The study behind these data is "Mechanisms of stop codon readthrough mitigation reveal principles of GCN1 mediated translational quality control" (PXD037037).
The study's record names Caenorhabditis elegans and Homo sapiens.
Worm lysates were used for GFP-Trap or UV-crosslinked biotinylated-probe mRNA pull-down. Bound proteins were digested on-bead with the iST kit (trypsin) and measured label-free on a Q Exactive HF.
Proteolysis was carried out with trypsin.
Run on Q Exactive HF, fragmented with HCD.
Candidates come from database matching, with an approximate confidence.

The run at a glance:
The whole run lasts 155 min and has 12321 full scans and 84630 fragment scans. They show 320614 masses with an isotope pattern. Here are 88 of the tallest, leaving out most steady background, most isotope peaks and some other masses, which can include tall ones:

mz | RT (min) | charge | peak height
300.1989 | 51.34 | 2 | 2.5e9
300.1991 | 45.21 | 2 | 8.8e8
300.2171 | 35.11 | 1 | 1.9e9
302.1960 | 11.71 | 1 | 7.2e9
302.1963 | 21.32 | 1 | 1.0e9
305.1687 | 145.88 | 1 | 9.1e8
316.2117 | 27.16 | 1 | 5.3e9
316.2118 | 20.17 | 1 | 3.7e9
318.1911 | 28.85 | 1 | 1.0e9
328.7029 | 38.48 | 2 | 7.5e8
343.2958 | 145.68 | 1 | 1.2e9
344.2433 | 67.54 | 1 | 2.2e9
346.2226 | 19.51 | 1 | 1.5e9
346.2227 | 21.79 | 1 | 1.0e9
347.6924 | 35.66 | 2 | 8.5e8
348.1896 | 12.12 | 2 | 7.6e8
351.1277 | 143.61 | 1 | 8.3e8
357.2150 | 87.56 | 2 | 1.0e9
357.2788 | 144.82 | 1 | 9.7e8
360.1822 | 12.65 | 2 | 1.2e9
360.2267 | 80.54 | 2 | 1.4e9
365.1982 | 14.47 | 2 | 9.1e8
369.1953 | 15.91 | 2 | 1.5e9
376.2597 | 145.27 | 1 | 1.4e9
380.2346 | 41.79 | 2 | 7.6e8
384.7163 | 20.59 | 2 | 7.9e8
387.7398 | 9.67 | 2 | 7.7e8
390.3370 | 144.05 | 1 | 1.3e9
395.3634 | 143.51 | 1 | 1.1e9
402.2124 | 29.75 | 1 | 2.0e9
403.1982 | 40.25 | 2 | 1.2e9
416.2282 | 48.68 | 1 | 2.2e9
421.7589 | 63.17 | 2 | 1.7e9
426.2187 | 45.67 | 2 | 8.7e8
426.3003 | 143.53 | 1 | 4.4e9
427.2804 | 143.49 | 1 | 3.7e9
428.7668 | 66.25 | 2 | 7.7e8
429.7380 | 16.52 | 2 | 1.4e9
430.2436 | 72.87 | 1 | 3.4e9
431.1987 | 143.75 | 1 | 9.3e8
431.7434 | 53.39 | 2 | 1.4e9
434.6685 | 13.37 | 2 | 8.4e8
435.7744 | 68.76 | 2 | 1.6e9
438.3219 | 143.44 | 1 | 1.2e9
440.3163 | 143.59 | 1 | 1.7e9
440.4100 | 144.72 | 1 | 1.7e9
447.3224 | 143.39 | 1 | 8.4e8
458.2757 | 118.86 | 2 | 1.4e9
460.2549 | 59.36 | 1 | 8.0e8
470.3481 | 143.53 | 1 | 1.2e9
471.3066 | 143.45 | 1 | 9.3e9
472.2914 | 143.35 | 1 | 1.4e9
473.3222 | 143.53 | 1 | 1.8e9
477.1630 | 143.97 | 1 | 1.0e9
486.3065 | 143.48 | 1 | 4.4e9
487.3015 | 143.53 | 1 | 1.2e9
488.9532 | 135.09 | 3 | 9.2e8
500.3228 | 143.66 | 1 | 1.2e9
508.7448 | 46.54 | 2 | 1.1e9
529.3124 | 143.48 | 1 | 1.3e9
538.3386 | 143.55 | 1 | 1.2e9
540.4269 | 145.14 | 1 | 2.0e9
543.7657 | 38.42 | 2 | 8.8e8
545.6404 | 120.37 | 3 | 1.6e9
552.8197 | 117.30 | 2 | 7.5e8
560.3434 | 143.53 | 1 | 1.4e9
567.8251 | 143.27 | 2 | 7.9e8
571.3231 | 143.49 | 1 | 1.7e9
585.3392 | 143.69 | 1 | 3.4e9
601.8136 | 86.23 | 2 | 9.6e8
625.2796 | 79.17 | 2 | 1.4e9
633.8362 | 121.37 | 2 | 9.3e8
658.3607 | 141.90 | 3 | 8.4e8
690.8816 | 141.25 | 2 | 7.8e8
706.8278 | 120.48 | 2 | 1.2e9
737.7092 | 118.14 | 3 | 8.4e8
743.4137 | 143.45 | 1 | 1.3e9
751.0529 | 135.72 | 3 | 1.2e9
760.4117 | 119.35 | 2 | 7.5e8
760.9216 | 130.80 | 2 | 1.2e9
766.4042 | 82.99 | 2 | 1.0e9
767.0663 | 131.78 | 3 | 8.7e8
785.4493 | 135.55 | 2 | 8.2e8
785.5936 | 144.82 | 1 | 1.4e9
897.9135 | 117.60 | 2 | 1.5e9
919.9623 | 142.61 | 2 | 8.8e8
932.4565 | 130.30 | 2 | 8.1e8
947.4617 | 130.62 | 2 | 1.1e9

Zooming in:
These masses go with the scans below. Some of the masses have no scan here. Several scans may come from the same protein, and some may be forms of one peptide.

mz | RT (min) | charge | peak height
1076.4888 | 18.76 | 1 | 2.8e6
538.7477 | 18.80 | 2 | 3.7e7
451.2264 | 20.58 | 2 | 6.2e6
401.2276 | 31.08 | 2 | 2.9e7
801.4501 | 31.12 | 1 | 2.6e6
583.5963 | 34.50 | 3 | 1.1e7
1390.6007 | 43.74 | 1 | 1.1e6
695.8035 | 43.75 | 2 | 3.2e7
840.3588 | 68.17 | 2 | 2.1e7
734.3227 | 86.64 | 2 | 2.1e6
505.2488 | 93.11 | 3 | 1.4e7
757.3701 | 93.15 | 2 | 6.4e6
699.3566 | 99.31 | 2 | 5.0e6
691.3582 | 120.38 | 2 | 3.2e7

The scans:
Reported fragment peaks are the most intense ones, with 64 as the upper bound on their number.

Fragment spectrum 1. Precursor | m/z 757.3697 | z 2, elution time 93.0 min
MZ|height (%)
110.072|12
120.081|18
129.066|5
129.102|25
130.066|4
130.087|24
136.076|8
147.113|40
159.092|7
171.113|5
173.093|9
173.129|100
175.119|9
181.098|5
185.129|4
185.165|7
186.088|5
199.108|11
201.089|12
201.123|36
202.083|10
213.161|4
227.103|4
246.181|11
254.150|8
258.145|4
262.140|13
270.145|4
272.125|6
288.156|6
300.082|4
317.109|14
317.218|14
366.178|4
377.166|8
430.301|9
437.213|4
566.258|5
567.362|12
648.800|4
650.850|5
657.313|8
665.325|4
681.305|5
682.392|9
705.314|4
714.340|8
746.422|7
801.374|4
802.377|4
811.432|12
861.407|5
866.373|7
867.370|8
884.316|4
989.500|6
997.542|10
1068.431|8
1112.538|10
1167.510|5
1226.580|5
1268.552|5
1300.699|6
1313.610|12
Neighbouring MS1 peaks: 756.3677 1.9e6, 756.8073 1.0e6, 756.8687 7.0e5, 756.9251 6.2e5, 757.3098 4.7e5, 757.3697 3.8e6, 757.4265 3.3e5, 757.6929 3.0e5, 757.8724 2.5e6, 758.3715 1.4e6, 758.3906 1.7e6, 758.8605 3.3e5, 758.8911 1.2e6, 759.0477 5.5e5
Annotation: 147.11: y1; 246.18: y2; 317.22: y3; 430.30: y4; 567.36: y5; 682.39: y6; 811.43: y7; 1112.54: y9; 1226.58: y10; 1313.61: y11; 657.31: y11 2+; 201.12: b2; 288.16: b3; 1268.55: b11; 129.10: y1-H2O; 130.09: y1-NH3; 648.80: y11-NH3 2+; 270.15: b3-H2O; 173.13: a2; 171.11: int AV; 185.13: int LA; 202.08: int SN; 317.11: int SND; 366.18: int DHL; 437.21: int DHLA; 110.07: Imm-H; 159.09: Imm-W
Peptide: SLSNDWEDHLAVK (99%)

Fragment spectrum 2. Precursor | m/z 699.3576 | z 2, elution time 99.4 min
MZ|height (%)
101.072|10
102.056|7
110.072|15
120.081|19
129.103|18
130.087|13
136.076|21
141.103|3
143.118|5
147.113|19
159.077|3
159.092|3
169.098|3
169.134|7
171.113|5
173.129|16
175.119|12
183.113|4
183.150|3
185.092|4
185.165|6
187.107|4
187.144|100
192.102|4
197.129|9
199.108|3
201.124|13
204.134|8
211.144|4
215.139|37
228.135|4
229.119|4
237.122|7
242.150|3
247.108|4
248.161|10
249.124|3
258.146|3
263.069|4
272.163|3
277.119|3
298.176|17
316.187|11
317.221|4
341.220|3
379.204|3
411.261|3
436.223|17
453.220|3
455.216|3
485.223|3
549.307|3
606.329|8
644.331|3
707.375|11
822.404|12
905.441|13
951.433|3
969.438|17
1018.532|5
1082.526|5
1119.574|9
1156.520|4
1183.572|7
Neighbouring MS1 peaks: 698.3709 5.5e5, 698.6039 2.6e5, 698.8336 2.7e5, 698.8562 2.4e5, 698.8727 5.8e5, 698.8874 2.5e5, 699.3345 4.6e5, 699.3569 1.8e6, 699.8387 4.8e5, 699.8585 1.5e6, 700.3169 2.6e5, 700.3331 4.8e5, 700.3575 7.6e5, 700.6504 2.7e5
Annotation: 147.11: y1; 248.16: y2; 379.20: y3; 436.22: y4; 549.31: y5; 606.33: y6; 707.38: y7; 822.40: y8; 969.44: y9; 485.22: y9 2+; 1082.53: y10; 1183.57: y11; 215.14: b2; 316.19: b3; 129.10: y1-H2O; 130.09: y1-NH3; 905.44: y9-CH4SO; 951.43: y9-H2O; 1018.53: y10-CH4SO; 1119.57: y11-CH4SO; 197.13: b2-H2O; 298.18: b3-H2O; 411.26: b4-H2O; 187.14: a2; 143.12: int GI-CO; 159.08: int TG; 171.11: int GI; 228.14: int GIG; 263.07: int M(ox)D; 272.16: int TGI
Peptide: TLTIM(ox)DTGIGMTK (99%)

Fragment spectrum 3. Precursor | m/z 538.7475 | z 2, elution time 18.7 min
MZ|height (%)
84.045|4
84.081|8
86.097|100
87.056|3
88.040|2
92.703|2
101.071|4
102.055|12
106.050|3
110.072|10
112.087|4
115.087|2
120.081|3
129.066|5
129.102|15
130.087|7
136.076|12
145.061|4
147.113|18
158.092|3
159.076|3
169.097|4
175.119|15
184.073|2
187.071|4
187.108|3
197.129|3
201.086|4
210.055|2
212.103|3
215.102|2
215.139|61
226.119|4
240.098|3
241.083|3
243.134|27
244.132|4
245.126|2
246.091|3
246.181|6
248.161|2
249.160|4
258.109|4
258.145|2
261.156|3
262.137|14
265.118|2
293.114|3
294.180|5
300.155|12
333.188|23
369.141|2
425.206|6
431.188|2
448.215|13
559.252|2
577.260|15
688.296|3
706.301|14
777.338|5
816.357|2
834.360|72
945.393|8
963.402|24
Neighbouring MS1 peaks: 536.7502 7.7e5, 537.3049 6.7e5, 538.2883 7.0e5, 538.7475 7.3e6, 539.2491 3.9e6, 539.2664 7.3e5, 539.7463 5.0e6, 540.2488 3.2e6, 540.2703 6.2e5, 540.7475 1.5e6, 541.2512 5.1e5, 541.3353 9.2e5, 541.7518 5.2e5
Annotation: 175.12: y1; 333.19: y3; 448.22: y4; 577.26: y5; 706.30: y6; 777.34: y7; 834.36: y8; 963.40: y9; 243.13: b2; 300.16: b3; 158.09: y1-NH3; 245.13: y2-NH3; 431.19: y4-NH3; 559.25: y5-H2O; 688.30: y6-H2O; 945.39: y9-H2O; 215.14: a2; 101.07: int GA-CO; 129.07: int GA; 159.08: int AS; 187.07: int EG; 201.09: int AE; 240.10: int EGA-H2O; 258.11: int EGA; 84.05: Imm-E-H2O; 86.10: Imm-L/I; 88.04: Imm-D; 102.06: Imm-E; 112.09: Imm-R-NH3
Peptide: IEGAEEDASR (99%)

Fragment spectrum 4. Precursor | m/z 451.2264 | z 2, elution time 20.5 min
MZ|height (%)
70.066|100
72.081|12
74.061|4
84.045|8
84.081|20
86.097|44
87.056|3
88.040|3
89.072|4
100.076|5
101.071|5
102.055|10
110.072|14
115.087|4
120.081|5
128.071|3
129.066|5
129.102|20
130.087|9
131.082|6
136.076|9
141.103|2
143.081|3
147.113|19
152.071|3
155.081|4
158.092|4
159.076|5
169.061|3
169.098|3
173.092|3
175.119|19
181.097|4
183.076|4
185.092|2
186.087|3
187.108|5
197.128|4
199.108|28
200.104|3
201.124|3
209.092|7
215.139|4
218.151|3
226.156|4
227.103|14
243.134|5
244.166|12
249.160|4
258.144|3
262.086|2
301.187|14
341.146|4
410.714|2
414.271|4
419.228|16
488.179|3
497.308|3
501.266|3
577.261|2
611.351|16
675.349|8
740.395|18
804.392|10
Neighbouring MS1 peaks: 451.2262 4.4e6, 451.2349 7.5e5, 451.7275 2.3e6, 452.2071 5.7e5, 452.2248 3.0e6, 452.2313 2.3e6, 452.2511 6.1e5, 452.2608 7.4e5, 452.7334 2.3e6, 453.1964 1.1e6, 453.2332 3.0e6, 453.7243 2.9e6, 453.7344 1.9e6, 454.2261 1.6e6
Annotation: 147.11: y1; 244.17: y2; 301.19: y3; 414.27: y4; 675.35: y6; 804.39: y7; 227.10: b2; 341.15: b3; 488.18: b4; 129.10: y1-H2O; 130.09: y1-NH3; 226.16: y2-H2O; 497.31: y5-CH4SO; 611.35: y6-CH4SO; 740.40: y7-CH4SO; 209.09: b2-H2O; 199.11: a2; 419.23: parent-CH4SO 2+; 155.08: int GP; 262.09: int NM(ox); 70.07: Imm-P; 84.05: Imm-E-H2O; 84.08: Imm-K-NH3; 86.10: Imm-L/I; 87.06: Imm-N; 102.06: Imm-E
Peptide: PENM(ox)LGPK (99%)

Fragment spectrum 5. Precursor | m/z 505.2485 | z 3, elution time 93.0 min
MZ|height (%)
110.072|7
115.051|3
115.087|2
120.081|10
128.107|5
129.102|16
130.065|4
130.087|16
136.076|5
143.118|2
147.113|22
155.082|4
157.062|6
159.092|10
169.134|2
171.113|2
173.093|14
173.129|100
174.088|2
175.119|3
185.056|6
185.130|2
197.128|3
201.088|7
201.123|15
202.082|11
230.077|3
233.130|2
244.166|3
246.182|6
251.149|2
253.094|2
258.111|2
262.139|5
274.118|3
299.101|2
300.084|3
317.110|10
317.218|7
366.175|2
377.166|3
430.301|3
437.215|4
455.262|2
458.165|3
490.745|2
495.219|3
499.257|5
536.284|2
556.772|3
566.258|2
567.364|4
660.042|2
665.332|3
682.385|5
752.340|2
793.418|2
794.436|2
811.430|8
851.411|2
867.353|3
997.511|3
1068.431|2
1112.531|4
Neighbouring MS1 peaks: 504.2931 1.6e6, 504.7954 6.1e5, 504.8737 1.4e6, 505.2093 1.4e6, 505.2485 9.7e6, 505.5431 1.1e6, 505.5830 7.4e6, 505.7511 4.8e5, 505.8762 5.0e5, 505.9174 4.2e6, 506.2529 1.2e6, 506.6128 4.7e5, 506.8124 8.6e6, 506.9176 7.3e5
Same neutral mass as scan 1, at another charge and at about the same time. Recurring here: that scan's y1, y2, y3, y4, y5, y6, y7 and y9.
Annotation: 147.11: y1; 246.18: y2; 317.22: y3; 430.30: y4; 567.36: y5; 682.39: y6; 811.43: y7; 997.51: y8; 499.26: y8 2+; 1112.53: y9; 556.77: y9 2+; 201.12: b2; 129.10: y1-H2O; 130.09: y1-NH3; 793.42: y7-H2O; 490.75: y8-NH3 2+; 173.13: a2; 143.12: int AV-CO; 171.11: int AV; 174.09: int SN-CO; 185.13: int LA; 202.08: int SN; 230.08: int ND; 251.15: int HL; 253.09: int DH; 299.10: int SND-H2O; 317.11: int SND; 366.18: int DHL; 437.22: int DHLA; 495.22: int EDHL; 110.07: Imm-H; 159.09: Imm-W
Peptide: SLSNDWEDHLAVK (99%)

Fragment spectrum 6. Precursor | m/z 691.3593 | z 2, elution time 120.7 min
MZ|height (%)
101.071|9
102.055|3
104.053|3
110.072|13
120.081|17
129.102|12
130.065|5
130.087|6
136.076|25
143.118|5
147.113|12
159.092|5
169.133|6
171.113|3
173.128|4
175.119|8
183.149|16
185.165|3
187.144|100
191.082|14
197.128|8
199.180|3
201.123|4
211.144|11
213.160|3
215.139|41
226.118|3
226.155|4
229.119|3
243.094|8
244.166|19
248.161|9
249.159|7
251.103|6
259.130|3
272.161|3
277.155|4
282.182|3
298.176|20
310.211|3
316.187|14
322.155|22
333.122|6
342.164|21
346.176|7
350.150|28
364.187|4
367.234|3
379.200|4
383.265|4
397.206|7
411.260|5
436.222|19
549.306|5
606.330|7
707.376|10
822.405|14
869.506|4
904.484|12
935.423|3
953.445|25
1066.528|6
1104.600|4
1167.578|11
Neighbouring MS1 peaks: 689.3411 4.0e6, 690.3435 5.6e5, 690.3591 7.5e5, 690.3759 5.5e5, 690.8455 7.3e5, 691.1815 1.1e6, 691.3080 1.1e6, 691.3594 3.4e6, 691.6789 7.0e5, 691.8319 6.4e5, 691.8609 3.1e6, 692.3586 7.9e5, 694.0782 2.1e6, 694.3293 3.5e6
Against scan 2, this peptide measures about 16.00 Da lighter. Recurring here: that scan's y1, y2, y3, y4, y5, y6, y7 and y8. Shifted by that mass: scan 2's y9 to 953.45, y10 to 1066.53, y11 to 1167.58.
Annotation: 147.11: y1; 248.16: y2; 379.20: y3; 436.22: y4; 549.31: y5; 606.33: y6; 707.38: y7; 822.41: y8; 953.45: y9; 1066.53: y10; 1167.58: y11; 215.14: b2; 316.19: b3; 129.10: y1-H2O; 130.09: y1-NH3; 197.13: b2-H2O; 298.18: b3-H2O; 411.26: b4-H2O; 187.14: a2; 143.12: int GI-CO; 171.11: int GI; 272.16: int TGI; 104.05: Imm-M
Peptide: TLTIMDTGIGMTK (99%)

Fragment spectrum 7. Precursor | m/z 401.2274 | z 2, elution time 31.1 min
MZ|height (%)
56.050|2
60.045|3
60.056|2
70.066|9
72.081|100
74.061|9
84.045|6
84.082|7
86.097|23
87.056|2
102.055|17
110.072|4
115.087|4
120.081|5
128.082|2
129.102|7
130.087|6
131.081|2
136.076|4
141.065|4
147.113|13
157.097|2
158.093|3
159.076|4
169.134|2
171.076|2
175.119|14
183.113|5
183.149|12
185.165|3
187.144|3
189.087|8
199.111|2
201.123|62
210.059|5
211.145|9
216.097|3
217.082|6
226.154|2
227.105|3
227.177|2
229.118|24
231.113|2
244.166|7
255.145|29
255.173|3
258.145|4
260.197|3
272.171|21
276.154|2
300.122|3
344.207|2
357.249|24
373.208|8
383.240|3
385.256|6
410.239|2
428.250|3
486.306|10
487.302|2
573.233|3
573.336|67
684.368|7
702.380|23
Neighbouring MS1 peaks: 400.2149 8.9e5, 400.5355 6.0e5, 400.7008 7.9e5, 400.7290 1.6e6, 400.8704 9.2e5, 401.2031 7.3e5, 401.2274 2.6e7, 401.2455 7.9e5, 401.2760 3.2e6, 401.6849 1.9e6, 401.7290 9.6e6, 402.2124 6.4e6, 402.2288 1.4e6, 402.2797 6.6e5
Annotation: 175.12: y1; 272.17: y2; 385.26: y3; 486.31: y4; 573.34: y5; 702.38: y6; 229.12: b2; 158.09: y1-NH3; 255.15: y2-NH3; 684.37: y6-H2O; 201.12: a2; 171.08: int ST-H2O; 183.15: int LP-CO; 189.09: int ST; 211.15: int LP; 217.08: int ES; 60.05: Imm-S; 70.07: Imm-P; 72.08: Imm-V; 74.06: Imm-T; 84.05: Imm-E-H2O; 86.10: Imm-L/I; 102.06: Imm-E
Peptide: VESTLPR (99%)

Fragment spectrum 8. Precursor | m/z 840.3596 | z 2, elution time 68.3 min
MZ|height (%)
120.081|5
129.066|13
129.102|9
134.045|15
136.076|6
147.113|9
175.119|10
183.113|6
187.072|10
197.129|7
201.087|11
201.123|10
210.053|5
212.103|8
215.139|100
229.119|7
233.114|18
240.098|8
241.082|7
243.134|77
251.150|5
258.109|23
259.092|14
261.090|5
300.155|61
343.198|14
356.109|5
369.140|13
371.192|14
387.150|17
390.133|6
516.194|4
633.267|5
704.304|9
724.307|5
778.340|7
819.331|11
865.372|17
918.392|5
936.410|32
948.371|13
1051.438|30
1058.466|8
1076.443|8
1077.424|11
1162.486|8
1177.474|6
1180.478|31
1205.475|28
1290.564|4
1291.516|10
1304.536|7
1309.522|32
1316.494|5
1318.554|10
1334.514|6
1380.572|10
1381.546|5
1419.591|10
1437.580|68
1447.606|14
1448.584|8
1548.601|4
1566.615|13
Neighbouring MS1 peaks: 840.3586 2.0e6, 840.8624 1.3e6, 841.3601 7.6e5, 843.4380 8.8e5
Relative to scan 3, the neutral mass is about 603.22 Da heavier. The peaks in common include that scan's b2 and b3. Shifted by that mass: that scan's y1 to 778.34 (y6 here), y3 to 936.41 (y8 here), y4 to 1051.44 (y9 here), y5 to 1180.48 (y10 here), y6 to 1309.52 (y11 here).
Annotation: 134.05: y1; 233.11: y2; 778.34: y6; 865.37: y7; 936.41: y8; 1051.44: y9; 1180.48: y10; 1309.52: y11; 1437.58: y13; 1566.62: y14; 243.13: b2; 300.16: b3; 371.19: b4; 1058.47: b10; 1318.55: b12; 1447.61: b13; 724.31: b13 2+; 918.39: y8-H2O; 1291.52: y11-H2O; 1548.60: y14-H2O; 215.14: a2; 343.20: a4; 1290.56: a12; 129.07: int GA; 187.07: int EG; 201.09: int AE; 201.12: int EV-CO; 229.12: int EV; 240.10: int EGA-H2O; 241.08: int EE-H2O; 258.11: int EGA; 259.09: int EE; 261.09: int ME; 387.15: int EGAE; 390.13: int MEE
Peptide: IEGAEEDASRMEEVD (99%)

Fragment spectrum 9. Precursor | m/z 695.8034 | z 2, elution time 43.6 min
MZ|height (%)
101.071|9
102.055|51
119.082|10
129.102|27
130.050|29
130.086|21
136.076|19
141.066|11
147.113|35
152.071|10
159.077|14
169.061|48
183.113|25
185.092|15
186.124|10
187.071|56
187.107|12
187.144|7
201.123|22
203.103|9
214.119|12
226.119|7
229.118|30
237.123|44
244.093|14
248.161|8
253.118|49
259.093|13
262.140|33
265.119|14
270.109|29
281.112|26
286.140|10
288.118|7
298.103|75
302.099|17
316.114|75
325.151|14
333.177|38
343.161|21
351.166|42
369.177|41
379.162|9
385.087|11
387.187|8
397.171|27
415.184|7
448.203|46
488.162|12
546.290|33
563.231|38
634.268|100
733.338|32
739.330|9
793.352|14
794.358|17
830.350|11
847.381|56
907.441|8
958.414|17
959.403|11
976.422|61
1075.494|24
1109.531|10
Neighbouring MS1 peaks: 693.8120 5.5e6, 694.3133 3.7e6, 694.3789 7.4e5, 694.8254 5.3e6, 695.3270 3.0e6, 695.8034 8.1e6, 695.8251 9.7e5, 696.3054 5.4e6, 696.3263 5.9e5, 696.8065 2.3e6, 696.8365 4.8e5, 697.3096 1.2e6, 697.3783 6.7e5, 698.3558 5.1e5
Annotation: 147.11: y1; 262.14: y2; 333.18: y3; 448.20: y4; 563.23: y5; 634.27: y6; 733.34: y7; 847.38: y8; 976.42: y9; 1075.49: y10; 187.07: b2; 316.11: b3; 415.18: b4; 129.10: y1-H2O; 130.09: y1-NH3; 830.35: y8-NH3; 958.41: y9-H2O; 959.40: y9-NH3; 169.06: b2-H2O; 298.10: b3-H2O; 397.17: b4-H2O; 739.33: b7-H2O; 102.06: a1; 159.08: a2; 288.12: a3; 387.19: a4; 186.12: int NV-CO; 201.12: int EV-CO; 214.12: int NV; 229.12: int EV; 244.09: int EN; 286.14: int GEV; 302.10: int ADD; 325.15: int VEN-H2O; 343.16: int VEN
Peptide: EGEVENVADDADK (99%)

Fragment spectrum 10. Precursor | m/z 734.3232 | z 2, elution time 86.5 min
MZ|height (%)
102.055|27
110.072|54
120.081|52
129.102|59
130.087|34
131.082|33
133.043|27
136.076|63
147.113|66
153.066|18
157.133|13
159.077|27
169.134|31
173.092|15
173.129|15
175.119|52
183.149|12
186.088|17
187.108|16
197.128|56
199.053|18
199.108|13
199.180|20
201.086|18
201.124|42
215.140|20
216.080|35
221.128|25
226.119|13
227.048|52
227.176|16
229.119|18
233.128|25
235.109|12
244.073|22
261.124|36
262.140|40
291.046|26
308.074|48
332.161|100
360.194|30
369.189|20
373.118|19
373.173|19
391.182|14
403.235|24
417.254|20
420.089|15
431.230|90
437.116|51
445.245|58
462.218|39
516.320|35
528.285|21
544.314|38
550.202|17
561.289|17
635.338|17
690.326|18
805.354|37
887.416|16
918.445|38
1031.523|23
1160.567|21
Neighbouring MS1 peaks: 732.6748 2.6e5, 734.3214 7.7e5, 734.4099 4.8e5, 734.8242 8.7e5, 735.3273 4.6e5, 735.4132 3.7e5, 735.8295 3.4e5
Annotation: 147.11: y1; 262.14: y2; 391.18: y3; 462.22: y4; 561.29: y5; 690.33: y6; 805.35: y7; 918.45: y8; 1031.52: y9; 1160.57: y10; 308.07: b2; 437.12: b3; 550.20: b4; 129.10: y1-H2O; 130.09: y1-NH3; 373.17: y3-H2O; 244.07: b2-CH4SO; 373.12: b3-CH4SO; 133.04: a1; 102.06: Imm-E
Peptide: C(cam)M(ox)ELIDEVAEDK (99%)

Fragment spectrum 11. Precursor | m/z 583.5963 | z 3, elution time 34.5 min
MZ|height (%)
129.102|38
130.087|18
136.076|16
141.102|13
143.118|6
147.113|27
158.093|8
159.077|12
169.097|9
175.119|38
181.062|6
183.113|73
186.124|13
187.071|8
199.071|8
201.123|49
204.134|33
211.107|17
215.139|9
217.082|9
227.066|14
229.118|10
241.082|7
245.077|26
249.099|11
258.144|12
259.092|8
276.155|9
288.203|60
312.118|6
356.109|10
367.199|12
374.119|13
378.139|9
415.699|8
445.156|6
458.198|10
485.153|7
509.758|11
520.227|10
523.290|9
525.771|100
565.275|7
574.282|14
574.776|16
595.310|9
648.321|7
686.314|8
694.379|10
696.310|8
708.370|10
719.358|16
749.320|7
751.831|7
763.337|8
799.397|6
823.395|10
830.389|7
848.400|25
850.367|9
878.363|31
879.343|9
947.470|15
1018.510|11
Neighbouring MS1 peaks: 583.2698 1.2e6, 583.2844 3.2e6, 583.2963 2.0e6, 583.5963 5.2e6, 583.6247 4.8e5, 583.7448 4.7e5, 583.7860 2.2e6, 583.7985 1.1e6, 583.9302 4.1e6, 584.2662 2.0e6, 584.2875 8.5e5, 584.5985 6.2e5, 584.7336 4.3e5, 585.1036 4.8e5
Annotation: 147.11: y1; 276.16: y2; 520.23: y4; 648.32: y5; 719.36: y6; 848.40: y7; 947.47: y8; 1018.51: y9; 509.76: y9 2+; 574.28: y10 2+; 696.31: y12 2+; 229.12: b2; 129.10: y1-H2O; 130.09: y1-NH3; 258.14: y2-H2O; 830.39: y7-H2O; 415.70: y7-H2O 2+; 565.28: y10-H2O 2+; 751.83: y13-H2O 2+; 211.11: b2-H2O; 201.12: a2; 356.11: int EDE-H2O; 374.12: int EDE; 445.16: int DEEA
Peptide: EVEDEEAVEAKDEEK (99%)

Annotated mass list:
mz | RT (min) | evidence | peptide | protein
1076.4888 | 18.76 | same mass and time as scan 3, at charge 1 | IEGAEEDASR | hsp-90
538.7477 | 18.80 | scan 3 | IEGAEEDASR | hsp-90
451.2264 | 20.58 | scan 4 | PENM(ox)LGPK | fum-1
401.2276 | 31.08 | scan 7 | VESTLPR | fum-1
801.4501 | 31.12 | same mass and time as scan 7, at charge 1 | VESTLPR | fum-1
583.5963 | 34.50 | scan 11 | EVEDEEAVEAKDEEK | hsp-90
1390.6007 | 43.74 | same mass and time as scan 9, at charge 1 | EGEVENVADDADK | hsp-90
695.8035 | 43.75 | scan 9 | EGEVENVADDADK | hsp-90
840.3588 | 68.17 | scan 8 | IEGAEEDASRMEEVD | hsp-90
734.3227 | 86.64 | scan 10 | C(cam)M(ox)ELIDEVAEDK | hsp-90
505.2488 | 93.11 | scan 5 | SLSNDWEDHLAVK | hsp-90
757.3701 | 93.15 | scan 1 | SLSNDWEDHLAVK | hsp-90
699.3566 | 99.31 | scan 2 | TLTIM(ox)DTGIGMTK | hsp-90
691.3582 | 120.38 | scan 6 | TLTIMDTGIGMTK | hsp-90

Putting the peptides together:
- Scans 1, 2, 3, 5, 6, 8, 9, 10 and 11: 7 peptides of Heat shock protein 90 (hsp-90, Q18688). These scans cover residues 76-88, 217-231, 233-245, 286-298, 391-402 and 688-702 of its 702 residues.
- Scans 4 and 7: 2 peptides of Probable fumarate hydratase, mitochondrial (fum-1, O17214). These scans cover residues 253-259 and 494-501 of its 501 residues.